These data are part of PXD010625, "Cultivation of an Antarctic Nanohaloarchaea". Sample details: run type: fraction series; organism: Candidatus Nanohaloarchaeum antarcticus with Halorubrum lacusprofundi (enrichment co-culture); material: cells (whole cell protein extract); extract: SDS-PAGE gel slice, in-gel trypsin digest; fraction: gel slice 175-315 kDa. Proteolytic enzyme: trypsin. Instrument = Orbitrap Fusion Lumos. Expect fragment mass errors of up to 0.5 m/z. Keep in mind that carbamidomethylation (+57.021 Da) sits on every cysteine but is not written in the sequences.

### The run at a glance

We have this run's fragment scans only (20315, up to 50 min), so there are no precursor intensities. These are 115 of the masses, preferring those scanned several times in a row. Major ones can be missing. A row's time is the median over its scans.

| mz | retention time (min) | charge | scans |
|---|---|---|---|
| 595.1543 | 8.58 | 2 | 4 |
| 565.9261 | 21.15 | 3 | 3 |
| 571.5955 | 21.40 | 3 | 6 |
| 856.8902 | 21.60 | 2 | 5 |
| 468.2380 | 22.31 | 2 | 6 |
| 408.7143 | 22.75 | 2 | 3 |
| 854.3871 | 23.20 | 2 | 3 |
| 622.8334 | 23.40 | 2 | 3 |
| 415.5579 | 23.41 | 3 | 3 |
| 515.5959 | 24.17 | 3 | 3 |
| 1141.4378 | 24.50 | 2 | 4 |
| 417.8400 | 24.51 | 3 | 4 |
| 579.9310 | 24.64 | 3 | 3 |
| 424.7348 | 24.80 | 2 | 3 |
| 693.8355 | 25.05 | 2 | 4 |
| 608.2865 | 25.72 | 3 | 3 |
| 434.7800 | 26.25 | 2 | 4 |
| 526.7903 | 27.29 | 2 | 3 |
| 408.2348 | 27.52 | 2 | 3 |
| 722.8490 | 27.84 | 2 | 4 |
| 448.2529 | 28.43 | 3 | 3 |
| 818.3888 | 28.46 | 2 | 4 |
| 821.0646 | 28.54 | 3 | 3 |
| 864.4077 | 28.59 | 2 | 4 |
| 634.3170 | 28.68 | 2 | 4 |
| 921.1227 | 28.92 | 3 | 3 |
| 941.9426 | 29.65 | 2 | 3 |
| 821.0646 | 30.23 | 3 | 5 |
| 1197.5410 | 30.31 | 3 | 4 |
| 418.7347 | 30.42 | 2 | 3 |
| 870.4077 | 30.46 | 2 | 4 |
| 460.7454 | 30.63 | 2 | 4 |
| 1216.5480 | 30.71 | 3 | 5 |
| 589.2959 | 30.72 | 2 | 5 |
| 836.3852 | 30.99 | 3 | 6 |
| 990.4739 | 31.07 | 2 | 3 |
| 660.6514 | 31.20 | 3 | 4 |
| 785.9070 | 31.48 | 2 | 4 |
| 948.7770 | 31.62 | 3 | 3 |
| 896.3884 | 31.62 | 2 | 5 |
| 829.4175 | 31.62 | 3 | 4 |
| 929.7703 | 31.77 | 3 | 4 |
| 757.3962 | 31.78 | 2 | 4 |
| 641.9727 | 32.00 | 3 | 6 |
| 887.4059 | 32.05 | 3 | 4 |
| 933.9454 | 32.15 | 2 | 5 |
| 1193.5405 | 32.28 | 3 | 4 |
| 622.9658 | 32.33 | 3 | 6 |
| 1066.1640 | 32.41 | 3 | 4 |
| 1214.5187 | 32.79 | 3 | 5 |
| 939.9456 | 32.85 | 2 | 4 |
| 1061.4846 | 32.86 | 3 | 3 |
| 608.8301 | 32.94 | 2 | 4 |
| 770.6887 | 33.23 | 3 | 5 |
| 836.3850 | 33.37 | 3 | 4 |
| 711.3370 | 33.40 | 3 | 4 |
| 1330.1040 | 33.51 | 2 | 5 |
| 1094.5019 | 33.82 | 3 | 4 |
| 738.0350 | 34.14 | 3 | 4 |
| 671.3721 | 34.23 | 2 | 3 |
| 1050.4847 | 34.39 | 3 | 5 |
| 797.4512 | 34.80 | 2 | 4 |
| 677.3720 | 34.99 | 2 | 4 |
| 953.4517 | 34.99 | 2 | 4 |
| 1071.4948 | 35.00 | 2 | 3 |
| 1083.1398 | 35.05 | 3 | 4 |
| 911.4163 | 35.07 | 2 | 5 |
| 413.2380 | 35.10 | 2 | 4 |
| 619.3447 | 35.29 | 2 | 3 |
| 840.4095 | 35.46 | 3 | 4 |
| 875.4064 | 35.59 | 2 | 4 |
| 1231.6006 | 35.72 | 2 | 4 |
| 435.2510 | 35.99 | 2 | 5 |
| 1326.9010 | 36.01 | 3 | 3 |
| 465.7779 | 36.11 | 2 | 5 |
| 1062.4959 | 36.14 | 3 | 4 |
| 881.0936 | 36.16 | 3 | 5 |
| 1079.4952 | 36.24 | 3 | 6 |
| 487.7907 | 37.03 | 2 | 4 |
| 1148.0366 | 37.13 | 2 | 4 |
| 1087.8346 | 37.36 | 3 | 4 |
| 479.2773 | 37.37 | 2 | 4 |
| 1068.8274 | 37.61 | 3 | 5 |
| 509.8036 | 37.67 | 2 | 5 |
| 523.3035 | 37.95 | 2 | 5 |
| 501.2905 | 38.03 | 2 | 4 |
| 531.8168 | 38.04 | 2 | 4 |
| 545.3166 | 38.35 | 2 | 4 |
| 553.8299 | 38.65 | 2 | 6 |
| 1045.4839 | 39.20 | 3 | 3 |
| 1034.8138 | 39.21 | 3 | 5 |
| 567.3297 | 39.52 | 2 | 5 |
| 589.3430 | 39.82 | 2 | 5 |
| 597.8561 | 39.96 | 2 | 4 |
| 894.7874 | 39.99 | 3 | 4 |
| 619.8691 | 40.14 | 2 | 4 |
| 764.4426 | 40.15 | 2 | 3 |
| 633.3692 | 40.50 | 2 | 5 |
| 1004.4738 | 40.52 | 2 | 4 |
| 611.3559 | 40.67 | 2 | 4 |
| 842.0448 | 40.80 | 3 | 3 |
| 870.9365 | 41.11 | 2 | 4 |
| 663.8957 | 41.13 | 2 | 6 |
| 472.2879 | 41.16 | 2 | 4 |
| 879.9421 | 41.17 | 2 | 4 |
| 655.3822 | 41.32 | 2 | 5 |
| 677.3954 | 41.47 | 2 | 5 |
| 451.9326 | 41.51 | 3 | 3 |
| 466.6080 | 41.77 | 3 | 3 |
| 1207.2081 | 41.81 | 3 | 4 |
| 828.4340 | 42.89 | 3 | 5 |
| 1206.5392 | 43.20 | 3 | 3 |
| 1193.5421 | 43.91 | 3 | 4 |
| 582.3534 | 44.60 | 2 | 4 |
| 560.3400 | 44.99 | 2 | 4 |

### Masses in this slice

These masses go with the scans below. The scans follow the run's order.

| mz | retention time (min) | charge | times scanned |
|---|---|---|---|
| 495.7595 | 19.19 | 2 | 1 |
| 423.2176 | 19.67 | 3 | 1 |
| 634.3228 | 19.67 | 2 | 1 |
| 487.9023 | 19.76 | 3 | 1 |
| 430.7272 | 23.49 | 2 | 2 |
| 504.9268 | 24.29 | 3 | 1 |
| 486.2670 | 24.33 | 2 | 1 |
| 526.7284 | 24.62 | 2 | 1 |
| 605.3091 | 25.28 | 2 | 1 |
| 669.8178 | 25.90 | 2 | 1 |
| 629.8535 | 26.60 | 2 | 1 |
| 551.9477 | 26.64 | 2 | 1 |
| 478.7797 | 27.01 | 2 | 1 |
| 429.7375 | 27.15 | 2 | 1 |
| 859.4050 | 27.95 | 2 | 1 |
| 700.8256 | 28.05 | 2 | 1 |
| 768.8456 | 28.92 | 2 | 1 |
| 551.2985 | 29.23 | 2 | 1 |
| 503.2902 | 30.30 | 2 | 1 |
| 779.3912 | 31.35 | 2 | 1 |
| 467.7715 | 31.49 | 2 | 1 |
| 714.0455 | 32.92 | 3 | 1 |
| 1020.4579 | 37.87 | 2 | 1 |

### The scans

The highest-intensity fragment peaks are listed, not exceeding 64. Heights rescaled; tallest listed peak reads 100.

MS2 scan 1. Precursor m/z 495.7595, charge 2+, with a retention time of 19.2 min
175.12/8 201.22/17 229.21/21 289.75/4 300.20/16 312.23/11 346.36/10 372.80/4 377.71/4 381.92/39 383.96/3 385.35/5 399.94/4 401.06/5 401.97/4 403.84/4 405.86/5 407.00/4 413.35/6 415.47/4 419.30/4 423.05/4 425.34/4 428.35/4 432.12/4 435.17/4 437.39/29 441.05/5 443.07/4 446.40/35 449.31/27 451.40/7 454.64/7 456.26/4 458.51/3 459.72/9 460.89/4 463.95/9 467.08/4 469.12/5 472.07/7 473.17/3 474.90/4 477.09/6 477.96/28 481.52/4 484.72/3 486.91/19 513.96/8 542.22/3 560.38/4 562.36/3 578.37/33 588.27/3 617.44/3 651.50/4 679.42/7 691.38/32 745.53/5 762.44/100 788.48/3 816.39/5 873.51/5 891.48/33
Peak identities: 175.12 = y1, 312.23 = y2, 449.31 = y3, 578.37 = y4, 691.38 = y5, 346.36 = y5²⁺, 762.44 = y6, 381.92 = y6²⁺, 891.48 = y7, 446.40 = y7²⁺, 229.21 = b2, 300.20 = b3, 413.35 = b4, 679.42 = b6, 816.39 = b7, 560.38 = y4-H2O, 873.51 = y7-H2O, 437.39 = y7-H2O²⁺, 201.22 = a2, 788.48 = a7, 486.91 = precursor-H2O²⁺
Best candidate: VEALEHHR
Reliability: 99%

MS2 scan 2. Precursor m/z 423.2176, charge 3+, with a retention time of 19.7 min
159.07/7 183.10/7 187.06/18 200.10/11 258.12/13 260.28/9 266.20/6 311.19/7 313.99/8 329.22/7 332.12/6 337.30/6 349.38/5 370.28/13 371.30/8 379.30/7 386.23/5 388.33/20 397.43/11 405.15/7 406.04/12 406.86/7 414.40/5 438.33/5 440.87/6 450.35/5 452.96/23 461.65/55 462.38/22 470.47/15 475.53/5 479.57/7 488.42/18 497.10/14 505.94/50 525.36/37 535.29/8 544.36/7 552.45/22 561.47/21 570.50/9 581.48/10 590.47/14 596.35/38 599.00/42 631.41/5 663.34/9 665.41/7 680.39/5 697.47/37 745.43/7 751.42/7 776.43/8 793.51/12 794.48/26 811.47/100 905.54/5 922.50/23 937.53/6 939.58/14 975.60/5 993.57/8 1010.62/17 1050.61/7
Peak identities: 260.28 = y2, 388.33 = y3, 525.36 = y4, 596.35 = y5, 697.47 = y6, 349.38 = y6²⁺, 811.47 = y7, 939.58 = y8, 470.47 = y8²⁺, 1010.62 = y9, 505.94 = y9²⁺, 570.50 = y10²⁺, 599.00 = y11²⁺, 258.12 = b3, 329.22 = b4, 440.87 = b9²⁺, 370.28 = y3-H2O, 680.39 = y6-NH3, 793.51 = y7-H2O, 794.48 = y7-NH3, 397.43 = y7-H2O²⁺, 922.50 = y8-NH3, 993.57 = y9-NH3, 311.19 = b4-H2O, 552.45 = b11-H2O²⁺, 561.47 = b11²⁺ or y10-H2O²⁺
Best candidate: AGEAQNTAHQLK
Reliability: 99%

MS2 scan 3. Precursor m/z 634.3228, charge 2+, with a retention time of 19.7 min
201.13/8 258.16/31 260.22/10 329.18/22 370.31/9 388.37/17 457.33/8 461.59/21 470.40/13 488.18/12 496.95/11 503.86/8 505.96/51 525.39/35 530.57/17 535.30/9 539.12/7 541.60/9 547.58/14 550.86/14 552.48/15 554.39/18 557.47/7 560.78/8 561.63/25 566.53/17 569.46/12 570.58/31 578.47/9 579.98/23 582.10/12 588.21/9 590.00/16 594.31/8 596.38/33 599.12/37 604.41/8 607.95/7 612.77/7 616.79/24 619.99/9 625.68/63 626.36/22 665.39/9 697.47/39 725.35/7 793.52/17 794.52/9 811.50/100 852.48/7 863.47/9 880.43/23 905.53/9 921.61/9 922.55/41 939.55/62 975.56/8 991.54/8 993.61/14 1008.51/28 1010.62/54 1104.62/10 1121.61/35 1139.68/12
Same neutral mass as scan 2, at another charge and at about the same time. The peaks in common include scan 2's y6, y7, y8, y8²⁺, y9, y9²⁺, y10²⁺ and y11²⁺.
Peak identities: 260.22 = y2, 388.37 = y3, 525.39 = y4, 596.38 = y5, 697.47 = y6, 811.50 = y7, 939.55 = y8, 470.40 = y8²⁺, 1010.62 = y9, 505.96 = y9²⁺, 1139.68 = y10, 570.58 = y10²⁺, 599.12 = y11²⁺, 258.16 = b3, 329.18 = b4, 457.33 = b5, 880.43 = b9, 1008.51 = b10, 1121.61 = b11, 370.31 = y3-H2O, 578.47 = y5-H2O, 793.52 = y7-H2O, 922.55 = y8-NH3, 725.35 = b8-H2O, 863.47 = b9-NH3, 991.54 = b10-NH3, 1104.62 = b11-NH3, 852.48 = a9, 625.68 = precursor-H2O²⁺, 794.52 = y7-H2O 13C
Best candidate: AGEAQNTAHQLK
Reliability: 99%

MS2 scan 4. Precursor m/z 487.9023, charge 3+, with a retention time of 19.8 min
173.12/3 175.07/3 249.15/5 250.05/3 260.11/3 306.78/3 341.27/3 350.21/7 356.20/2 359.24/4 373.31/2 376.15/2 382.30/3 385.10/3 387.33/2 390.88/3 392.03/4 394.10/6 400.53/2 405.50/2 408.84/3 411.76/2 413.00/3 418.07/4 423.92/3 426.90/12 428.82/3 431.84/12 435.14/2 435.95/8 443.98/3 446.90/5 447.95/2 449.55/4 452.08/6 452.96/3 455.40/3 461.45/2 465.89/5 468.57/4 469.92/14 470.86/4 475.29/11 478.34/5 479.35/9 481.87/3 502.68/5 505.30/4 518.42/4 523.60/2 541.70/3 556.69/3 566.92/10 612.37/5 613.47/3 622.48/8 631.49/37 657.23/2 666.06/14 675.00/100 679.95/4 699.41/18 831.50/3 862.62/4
Peak identities: 175.07 = y1, 566.92 = y9²⁺, 631.49 = y10²⁺, 675.00 = y11²⁺, 622.48 = y10-H2O²⁺, 666.06 = y11-H2O²⁺, 173.12 = a2
Best candidate: LSEEREAEQQSR
Reliability: 99%

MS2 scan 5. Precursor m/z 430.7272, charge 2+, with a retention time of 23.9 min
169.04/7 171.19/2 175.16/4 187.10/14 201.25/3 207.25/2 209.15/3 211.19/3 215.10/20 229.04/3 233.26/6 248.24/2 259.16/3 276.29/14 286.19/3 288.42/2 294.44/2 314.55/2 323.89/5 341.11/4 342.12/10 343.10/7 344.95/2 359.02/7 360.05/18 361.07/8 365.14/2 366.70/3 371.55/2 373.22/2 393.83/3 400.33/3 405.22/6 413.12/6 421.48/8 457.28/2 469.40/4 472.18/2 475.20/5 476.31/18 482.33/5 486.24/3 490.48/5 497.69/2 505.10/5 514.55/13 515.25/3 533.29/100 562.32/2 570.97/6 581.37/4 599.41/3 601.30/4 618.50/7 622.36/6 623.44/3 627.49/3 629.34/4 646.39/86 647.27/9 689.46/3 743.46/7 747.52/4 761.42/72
Peak identities: 175.16 = y1, 276.29 = y2, 405.22 = y3, 476.31 = y4, 533.29 = y5, 646.39 = y6, 761.42 = y7, 215.10 = b2, 259.16 = y2-NH3, 515.25 = y5-H2O, 629.34 = y6-NH3, 743.46 = y7-H2O, 187.10 = a2, 647.27 = y6 13C
Best candidate: VDLGAETR
Reliability: 99%

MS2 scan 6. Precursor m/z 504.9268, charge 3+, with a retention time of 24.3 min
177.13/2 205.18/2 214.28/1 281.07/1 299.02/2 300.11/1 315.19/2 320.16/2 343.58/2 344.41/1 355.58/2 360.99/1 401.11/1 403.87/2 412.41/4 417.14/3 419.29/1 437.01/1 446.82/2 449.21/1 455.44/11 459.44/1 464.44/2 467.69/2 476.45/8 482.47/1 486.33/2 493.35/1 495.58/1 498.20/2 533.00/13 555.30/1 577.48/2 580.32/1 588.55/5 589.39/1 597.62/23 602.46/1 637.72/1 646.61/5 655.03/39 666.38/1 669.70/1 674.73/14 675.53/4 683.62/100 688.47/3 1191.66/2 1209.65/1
Peak identities: 412.41 = y6²⁺, 476.45 = y7²⁺, 533.00 = y8²⁺, 597.62 = y9²⁺, 655.03 = y10²⁺, 683.62 = y11²⁺, 205.18 = b2, 588.55 = y9-H2O²⁺, 674.73 = y11-H2O²⁺ or y11-NH3²⁺
Best candidate: FGDELQNHQLRR
Reliability: 99%

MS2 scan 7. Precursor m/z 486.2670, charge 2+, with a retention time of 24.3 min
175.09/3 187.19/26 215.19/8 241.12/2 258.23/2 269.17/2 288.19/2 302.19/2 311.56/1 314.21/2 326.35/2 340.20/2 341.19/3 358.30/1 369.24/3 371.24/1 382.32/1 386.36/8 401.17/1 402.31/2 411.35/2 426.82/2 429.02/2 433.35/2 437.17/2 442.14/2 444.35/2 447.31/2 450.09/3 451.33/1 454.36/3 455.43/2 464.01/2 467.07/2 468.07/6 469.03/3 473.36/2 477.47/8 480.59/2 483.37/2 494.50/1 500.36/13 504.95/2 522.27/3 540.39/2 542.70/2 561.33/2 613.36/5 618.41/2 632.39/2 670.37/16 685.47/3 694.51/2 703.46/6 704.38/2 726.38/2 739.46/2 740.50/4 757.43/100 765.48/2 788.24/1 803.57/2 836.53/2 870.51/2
Peak identities: 175.09 = y1, 386.36 = y3, 500.36 = y4, 613.36 = y5, 670.37 = y6, 757.43 = y7, 215.19 = b2, 369.24 = y3-NH3, 483.37 = y4-NH3, 740.50 = y7-NH3, 341.19 = b4-H2O, 454.36 = b5-H2O, 187.19 = a2, 444.35 = a5, 477.47 = precursor-H2O²⁺
Best candidate: TLSGINPNR
Reliability: 99%

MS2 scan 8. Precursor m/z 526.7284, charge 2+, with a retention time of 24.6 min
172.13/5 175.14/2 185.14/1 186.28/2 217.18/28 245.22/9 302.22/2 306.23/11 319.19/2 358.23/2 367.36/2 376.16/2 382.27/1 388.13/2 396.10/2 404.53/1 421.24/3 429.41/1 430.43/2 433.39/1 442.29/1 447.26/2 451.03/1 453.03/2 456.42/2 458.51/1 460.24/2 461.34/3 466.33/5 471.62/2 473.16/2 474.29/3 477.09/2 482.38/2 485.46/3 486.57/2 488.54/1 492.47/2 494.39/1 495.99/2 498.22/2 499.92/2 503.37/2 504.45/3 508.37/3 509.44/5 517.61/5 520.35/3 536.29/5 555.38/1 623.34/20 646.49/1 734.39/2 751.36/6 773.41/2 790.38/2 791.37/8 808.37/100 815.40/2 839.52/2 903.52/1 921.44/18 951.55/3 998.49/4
Peak identities: 306.23 = y2, 421.24 = y3, 536.29 = y4, 623.34 = y5, 751.36 = y6, 808.37 = y7, 921.44 = y8, 461.34 = y8²⁺, 245.22 = b2, 302.22 = b3, 734.39 = y6-NH3, 791.37 = y7-NH3, 217.18 = a2
Best candidate: MLGQSDDMR
Reliability: 99%

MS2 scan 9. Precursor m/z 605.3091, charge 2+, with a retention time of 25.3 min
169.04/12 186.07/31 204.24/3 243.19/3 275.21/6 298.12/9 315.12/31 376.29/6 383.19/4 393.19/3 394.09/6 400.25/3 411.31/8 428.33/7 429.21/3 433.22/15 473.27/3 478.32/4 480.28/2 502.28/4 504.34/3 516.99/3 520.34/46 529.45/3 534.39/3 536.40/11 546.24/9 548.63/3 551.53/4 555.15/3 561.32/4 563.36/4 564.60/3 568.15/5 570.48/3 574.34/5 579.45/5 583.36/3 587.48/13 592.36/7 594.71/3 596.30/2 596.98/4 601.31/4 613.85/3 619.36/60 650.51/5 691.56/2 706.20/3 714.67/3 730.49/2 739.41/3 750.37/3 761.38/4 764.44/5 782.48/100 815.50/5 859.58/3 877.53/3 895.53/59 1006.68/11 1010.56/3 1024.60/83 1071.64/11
Peak identities: 204.24 = y2, 275.21 = y3, 376.29 = y4, 433.22 = y5, 520.34 = y6, 619.36 = y7, 782.48 = y8, 895.53 = y9, 1024.60 = y10, 186.07 = b2, 315.12 = b3, 428.33 = b4, 1006.68 = b10, 502.28 = y6-H2O, 601.31 = y7-H2O, 764.44 = y8-H2O, 877.53 = y9-H2O, 169.04 = b2-NH3, 298.12 = b3-NH3, 411.31 = b4-NH3, 574.34 = b5-NH3, 400.25 = a4, 563.36 = a5, 429.21 = b4 13C
Best candidate: GQELYVSGTAGK
Reliability: 99%

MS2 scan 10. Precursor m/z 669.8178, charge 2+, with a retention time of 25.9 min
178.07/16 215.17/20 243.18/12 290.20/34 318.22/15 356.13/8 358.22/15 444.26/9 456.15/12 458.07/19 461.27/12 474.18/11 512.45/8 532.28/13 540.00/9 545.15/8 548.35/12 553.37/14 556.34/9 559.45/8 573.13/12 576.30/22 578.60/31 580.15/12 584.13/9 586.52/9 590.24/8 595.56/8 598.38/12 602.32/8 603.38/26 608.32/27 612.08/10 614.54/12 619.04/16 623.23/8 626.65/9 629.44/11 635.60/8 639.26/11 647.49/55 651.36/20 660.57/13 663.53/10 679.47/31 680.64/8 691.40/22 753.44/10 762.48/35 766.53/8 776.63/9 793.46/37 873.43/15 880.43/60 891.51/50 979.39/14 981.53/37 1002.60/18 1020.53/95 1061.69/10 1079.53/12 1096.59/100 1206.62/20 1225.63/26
Peak identities: 461.27 = y4, 608.32 = y5, 679.47 = y6, 793.46 = y7, 880.43 = y8, 981.53 = y9, 1096.59 = y10, 1225.63 = y11, 243.18 = b2, 358.22 = b3, 444.26 = y4-NH3, 1079.53 = y10-NH3, 215.17 = a2, 680.64 = y6 13C
Best candidate: LEDTSNAFNTAR
Reliability: 99%

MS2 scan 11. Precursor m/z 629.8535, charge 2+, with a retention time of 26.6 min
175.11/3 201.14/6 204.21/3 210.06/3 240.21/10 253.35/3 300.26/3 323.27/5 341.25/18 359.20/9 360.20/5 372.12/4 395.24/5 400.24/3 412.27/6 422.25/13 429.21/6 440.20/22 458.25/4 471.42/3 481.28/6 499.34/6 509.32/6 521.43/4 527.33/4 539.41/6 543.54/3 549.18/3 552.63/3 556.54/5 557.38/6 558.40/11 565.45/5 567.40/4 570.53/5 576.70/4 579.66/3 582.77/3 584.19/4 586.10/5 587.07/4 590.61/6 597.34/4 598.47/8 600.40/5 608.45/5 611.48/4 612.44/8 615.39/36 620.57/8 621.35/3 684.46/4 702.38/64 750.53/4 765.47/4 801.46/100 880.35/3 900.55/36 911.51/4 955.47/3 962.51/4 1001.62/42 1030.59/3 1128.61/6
Peak identities: 204.21 = y2, 558.40 = y6, 615.39 = y7, 702.38 = y8, 801.46 = y9, 900.55 = y10, 1001.62 = y11, 359.20 = b4, 458.25 = b5, 557.38 = b6, 597.34 = y7-H2O, 598.47 = y7-NH3, 240.21 = b3-H2O, 341.25 = b4-H2O, 440.20 = b5-H2O, 539.41 = b6-H2O
Best candidate: GTVTVVSGPTGVGK
Reliability: 99%

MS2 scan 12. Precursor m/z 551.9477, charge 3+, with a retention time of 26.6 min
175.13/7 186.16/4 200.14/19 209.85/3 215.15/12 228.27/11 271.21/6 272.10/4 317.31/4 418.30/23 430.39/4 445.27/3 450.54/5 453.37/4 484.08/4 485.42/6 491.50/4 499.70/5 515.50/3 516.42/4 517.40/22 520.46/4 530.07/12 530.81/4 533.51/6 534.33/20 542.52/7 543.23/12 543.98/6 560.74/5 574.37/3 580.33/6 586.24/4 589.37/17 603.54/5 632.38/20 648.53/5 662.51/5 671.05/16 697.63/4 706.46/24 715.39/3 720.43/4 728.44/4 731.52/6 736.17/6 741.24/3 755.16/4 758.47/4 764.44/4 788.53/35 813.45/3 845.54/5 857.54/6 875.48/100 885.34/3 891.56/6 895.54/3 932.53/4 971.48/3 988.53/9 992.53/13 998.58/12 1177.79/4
Peak identities: 175.13 = y1, 317.31 = y3, 418.30 = y4, 517.40 = y5, 648.53 = y6, 891.56 = y8, 992.53 = y9, 1177.79 = y11, 589.37 = y11²⁺, 671.05 = y12²⁺, 706.46 = y13²⁺, 534.33 = b5, 228.27 = y2-H2O, 875.48 = b8-NH3, 988.53 = b9-H2O, 215.15 = a2
Best candidate: EIAYGKTENMVTAAR
Reliability: 99%

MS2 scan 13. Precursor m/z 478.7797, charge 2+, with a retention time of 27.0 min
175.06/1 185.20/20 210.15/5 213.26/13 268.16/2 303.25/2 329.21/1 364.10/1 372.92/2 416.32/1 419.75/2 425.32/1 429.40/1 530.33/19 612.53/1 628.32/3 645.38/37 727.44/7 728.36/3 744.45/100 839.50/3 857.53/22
Peak identities: 303.25 = y2, 416.32 = y3, 530.33 = y4, 645.38 = y5, 744.45 = y6, 857.53 = y7, 213.26 = b2, 628.32 = y5-NH3, 727.44 = y6-NH3, 839.50 = y7-H2O, 185.20 = a2, 728.36 = y6-NH3 13C
Best candidate: VLVDNLQR
Reliability: 99%

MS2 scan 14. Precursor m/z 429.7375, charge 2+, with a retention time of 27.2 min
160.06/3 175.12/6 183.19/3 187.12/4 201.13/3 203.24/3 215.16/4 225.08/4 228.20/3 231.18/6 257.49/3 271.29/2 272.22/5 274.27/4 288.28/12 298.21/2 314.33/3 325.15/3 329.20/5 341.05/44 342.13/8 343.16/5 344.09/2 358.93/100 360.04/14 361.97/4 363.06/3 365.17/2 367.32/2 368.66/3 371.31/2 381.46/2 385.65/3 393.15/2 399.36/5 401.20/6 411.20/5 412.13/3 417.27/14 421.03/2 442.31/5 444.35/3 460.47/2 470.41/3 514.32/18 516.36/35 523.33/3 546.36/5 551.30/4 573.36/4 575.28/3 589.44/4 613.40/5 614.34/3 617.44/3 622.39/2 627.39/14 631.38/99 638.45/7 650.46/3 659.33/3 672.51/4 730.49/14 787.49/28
Peak identities: 175.12 = y1, 288.28 = y2, 417.27 = y3, 516.36 = y4, 631.38 = y5, 730.49 = y6, 787.49 = y7, 228.20 = b3, 442.31 = b5, 613.40 = y5-H2O, 325.15 = b4-H2O
Best candidate: AGVDVEIR
Reliability: 98%

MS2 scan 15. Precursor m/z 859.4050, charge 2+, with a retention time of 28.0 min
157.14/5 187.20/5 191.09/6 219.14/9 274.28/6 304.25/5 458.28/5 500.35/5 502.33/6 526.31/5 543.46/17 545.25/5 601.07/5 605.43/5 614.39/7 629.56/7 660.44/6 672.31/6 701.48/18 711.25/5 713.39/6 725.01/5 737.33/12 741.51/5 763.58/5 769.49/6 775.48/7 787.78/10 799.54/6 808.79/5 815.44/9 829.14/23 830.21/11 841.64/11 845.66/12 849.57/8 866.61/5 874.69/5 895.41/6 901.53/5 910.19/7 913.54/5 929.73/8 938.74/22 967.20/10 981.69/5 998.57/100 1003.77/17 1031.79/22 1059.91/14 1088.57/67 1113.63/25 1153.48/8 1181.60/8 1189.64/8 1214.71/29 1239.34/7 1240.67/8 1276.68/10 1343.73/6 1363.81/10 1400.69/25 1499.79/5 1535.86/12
Peak identities: 543.46 = y5, 614.39 = y6, 701.48 = y7, 901.53 = y9, 998.57 = y10, 1113.63 = y11, 1214.71 = y12, 1343.73 = y13, 672.31 = y13²⁺, 1400.69 = y14, 1499.79 = y15, 219.14 = b2, 605.43 = b6, 157.14 = y1-H2O, 526.31 = y5-NH3, 981.69 = y10-NH3, 741.51 = y15-H2O²⁺, 191.09 = a2
Best candidate: SMVGETDPAESAPGTIR
Reliability: 99%

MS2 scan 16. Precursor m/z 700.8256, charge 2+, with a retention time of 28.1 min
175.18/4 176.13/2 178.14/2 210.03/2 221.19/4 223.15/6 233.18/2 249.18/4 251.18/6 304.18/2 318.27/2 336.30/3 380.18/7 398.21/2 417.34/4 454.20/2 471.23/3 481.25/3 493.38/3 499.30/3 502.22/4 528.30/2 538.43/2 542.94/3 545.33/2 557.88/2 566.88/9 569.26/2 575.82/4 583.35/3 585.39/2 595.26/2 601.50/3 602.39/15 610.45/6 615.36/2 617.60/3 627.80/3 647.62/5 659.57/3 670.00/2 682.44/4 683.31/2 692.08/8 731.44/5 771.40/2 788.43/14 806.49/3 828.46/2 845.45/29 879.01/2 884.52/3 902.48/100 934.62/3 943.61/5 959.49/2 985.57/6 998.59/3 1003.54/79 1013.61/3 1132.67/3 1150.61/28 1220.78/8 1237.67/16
Peak identities: 175.18 = y1, 304.18 = y2, 417.34 = y3, 545.33 = y4, 602.39 = y5, 731.44 = y6, 788.43 = y7, 845.45 = y8, 902.48 = y9, 1003.54 = y10, 1150.61 = y11, 575.82 = y11²⁺, 1237.67 = y12, 251.18 = b2, 398.21 = b3, 499.30 = b4, 884.52 = y9-H2O, 985.57 = y10-H2O, 1132.67 = y11-H2O, 566.88 = y11-H2O²⁺, 233.18 = b2-H2O, 380.18 = b3-H2O, 481.25 = b4-H2O, 595.26 = b6-H2O, 223.15 = a2, 471.23 = a4, 692.08 = precursor-H2O²⁺
Best candidate: YSFTGGGEGQLER
Reliability: 99%

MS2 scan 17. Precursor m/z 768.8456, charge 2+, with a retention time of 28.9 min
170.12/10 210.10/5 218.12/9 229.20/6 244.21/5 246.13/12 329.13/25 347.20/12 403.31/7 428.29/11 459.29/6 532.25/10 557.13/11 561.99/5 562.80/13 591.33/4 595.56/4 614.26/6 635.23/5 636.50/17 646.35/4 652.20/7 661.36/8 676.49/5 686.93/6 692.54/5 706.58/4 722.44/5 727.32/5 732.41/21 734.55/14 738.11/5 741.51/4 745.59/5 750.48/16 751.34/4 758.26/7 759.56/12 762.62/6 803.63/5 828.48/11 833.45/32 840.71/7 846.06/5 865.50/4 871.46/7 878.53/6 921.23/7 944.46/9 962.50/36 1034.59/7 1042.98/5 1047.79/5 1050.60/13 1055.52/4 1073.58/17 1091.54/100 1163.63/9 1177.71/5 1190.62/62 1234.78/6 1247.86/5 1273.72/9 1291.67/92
Peak identities: 403.31 = y3, 532.25 = y4, 661.36 = y5, 732.41 = y6, 833.45 = y7, 962.50 = y8, 1091.54 = y9, 1190.62 = y10, 1291.67 = y11, 646.35 = y11²⁺, 246.13 = b2, 347.20 = b3, 944.46 = y8-H2O, 1073.58 = y9-H2O, 1273.72 = y11-H2O, 229.20 = b2-NH3, 329.13 = b3-H2O, 428.29 = b4-H2O, 218.12 = a2
Best candidate: NMTVEETAEEVER
Reliability: 99%

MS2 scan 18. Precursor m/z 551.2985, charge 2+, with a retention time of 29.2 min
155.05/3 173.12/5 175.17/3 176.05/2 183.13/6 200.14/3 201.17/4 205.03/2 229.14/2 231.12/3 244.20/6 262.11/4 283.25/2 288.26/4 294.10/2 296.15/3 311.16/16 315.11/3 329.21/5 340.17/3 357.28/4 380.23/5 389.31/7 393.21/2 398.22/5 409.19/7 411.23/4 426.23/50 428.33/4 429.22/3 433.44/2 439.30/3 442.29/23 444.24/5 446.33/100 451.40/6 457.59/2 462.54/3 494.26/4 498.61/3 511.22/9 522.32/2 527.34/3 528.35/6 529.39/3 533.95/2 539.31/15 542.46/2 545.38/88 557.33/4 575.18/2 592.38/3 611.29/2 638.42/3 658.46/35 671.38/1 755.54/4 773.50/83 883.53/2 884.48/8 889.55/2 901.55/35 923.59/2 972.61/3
Peak identities: 175.17 = y1, 288.26 = y2, 389.31 = y3, 446.33 = y4, 545.38 = y5, 658.46 = y6, 773.50 = y7, 901.55 = y8, 451.40 = y8²⁺, 972.61 = y9, 201.17 = b2, 329.21 = b3, 444.24 = b4, 557.33 = b5, 428.33 = y4-H2O, 527.34 = y5-H2O, 528.35 = y5-NH3, 755.54 = y7-H2O, 883.53 = y8-H2O, 884.48 = y8-NH3, 442.29 = y8-H2O²⁺, 183.13 = b2-H2O, 311.16 = b3-H2O, 426.23 = b4-H2O, 539.31 = b5-H2O, 638.42 = b6-H2O, 173.12 = a2
Best candidate: EAQDLVGTLR
Reliability: 99%

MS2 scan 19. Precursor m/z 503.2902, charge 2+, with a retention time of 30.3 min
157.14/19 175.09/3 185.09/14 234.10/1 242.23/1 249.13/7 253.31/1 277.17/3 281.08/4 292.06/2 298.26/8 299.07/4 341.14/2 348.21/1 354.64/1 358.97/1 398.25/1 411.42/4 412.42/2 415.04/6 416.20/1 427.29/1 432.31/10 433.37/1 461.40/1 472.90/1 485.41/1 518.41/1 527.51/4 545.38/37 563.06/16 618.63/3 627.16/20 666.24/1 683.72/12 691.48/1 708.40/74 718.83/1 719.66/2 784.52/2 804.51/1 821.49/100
Peak identities: 175.09 = y1, 432.31 = y3, 545.38 = y4, 708.40 = y5, 821.49 = y6, 411.42 = y6²⁺, 185.09 = b2, 298.26 = b3, 157.14 = a2 or y1-H2O, 433.37 = y3 13C
Best candidate: AILYIQER
Reliability: 99%

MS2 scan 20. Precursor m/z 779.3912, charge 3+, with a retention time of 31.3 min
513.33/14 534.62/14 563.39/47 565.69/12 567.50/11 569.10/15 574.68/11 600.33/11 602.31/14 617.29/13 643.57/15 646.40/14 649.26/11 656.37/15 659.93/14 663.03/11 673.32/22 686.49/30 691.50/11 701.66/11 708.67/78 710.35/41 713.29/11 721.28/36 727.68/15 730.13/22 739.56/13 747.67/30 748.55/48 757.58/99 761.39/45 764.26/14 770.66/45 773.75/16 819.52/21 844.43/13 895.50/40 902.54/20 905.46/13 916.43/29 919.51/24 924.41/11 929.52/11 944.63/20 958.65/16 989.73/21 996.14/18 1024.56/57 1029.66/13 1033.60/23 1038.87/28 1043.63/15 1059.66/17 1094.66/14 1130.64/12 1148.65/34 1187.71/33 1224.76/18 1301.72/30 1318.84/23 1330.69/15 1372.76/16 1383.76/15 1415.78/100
Peak identities: 1033.60 = y8, 1148.65 = y9, 1318.84 = y11, 659.93 = y11²⁺, 1415.78 = y12, 708.67 = y12²⁺, 989.73 = y18²⁺, 691.50 = b6, 748.55 = b7, 819.52 = b8, 1187.71 = b12, 1038.87 = b19²⁺, 1130.64 = y9-H2O, 1301.72 = y11-NH3, 902.54 = b9-H2O, 1029.66 = b19-H2O²⁺
Best candidate: KQTFDAGATPGLDDFERPELK as its M+1 isotope
Reliability: 99%

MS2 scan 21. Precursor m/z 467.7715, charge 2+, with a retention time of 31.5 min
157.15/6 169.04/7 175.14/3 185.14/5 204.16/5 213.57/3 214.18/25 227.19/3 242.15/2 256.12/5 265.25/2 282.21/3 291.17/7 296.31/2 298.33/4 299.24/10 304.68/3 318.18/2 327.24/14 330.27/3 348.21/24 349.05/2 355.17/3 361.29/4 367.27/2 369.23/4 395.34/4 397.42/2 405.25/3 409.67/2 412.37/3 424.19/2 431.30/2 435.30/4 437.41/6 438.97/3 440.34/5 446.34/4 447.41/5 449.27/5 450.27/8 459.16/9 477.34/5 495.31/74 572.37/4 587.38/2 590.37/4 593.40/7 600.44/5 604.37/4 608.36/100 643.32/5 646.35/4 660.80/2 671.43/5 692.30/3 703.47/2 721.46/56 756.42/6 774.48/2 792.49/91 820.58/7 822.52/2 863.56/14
Peak identities: 204.16 = y2, 291.17 = y3, 348.21 = y4, 495.31 = y5, 608.36 = y6, 721.46 = y7, 792.49 = y8, 863.56 = y9, 214.18 = b3, 327.24 = b4, 440.34 = b5, 587.38 = b6, 477.34 = y5-H2O, 590.37 = y6-H2O, 774.48 = y8-H2O, 299.24 = a4, 412.37 = a5
Best candidate: AAALLFGSGK
Reliability: 99%

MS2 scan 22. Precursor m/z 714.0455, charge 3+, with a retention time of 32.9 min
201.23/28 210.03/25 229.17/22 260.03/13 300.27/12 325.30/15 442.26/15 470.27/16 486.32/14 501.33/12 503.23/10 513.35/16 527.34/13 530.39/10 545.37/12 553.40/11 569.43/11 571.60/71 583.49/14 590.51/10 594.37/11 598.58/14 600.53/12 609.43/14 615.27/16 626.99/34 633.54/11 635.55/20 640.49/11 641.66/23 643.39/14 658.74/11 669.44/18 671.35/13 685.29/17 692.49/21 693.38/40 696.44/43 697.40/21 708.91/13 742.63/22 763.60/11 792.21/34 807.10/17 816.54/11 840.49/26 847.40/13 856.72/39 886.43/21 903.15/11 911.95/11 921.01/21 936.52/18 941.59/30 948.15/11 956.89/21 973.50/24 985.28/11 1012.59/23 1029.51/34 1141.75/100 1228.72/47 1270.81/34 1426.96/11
Peak identities: 886.43 = y9, 973.50 = y10, 1141.75 = y12, 1270.81 = y13, 685.29 = y14²⁺, 1426.96 = y15, 763.60 = y16²⁺, 792.21 = y17²⁺, 856.72 = y18²⁺, 921.01 = y19²⁺, 956.89 = y20²⁺, 229.17 = b2, 300.27 = b3, 615.27 = b6, 742.63 = b16²⁺, 527.34 = y5-NH3, 640.49 = y6-NH3, 626.99 = y13-H2O²⁺, 696.44 = b7-H2O, 201.23 = a2, 571.60 = y12²⁺ or y18³⁺, 697.40 = b7-H2O 13C
Best candidate: DLAEEGVGVEPASAASLAGLRK
Reliability: 99%

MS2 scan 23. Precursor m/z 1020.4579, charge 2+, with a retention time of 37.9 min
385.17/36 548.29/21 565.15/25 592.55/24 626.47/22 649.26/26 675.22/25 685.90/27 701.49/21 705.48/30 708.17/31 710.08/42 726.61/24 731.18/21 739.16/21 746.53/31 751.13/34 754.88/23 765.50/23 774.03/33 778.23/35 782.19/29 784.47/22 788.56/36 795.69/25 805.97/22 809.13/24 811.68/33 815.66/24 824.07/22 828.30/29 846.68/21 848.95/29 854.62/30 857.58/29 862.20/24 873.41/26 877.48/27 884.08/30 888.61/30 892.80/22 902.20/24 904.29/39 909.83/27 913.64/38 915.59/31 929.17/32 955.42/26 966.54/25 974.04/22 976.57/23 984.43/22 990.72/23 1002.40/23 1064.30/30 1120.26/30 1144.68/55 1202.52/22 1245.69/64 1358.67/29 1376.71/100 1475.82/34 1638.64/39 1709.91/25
Peak identities: 857.58 = y7, 1144.68 = y10, 1245.69 = y11, 1376.71 = y12, 1475.82 = y13, 1638.64 = y14, 1709.91 = y15, 565.15 = b5, 795.69 = b7, 1358.67 = y12-H2O, 846.68 = y15-H2O²⁺, 385.17 = b4-NH3, 548.29 = b5-NH3
Best candidate: QAMAYVMTGDDFTESVFK
Reliability: 90%

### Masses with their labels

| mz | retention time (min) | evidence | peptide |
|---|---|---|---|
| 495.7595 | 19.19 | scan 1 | VEALEHHR |
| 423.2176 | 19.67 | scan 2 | AGEAQNTAHQLK |
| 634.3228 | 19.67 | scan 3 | AGEAQNTAHQLK |
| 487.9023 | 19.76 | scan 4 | LSEEREAEQQSR |
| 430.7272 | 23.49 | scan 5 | VDLGAETR |
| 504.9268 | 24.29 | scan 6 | FGDELQNHQLRR |
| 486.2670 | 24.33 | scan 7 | TLSGINPNR |
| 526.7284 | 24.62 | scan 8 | MLGQSDDMR |
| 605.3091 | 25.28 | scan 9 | GQELYVSGTAGK |
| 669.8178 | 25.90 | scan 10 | LEDTSNAFNTAR |
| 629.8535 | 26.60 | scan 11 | GTVTVVSGPTGVGK |
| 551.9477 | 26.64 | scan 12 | EIAYGKTENMVTAAR |
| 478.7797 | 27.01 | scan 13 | VLVDNLQR |
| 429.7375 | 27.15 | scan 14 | AGVDVEIR |
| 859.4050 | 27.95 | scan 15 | SMVGETDPAESAPGTIR |
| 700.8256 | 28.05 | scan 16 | YSFTGGGEGQLER |
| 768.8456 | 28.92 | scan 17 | NMTVEETAEEVER |
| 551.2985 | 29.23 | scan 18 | EAQDLVGTLR |
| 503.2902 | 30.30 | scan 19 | AILYIQER |
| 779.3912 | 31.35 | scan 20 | KQTFDAGATPGLDDFERPELK as its M+1 isotope |
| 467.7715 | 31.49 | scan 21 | AAALLFGSGK |
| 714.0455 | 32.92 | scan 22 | DLAEEGVGVEPASAASLAGLRK |
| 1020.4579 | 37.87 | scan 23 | QAMAYVMTGDDFTESVFK |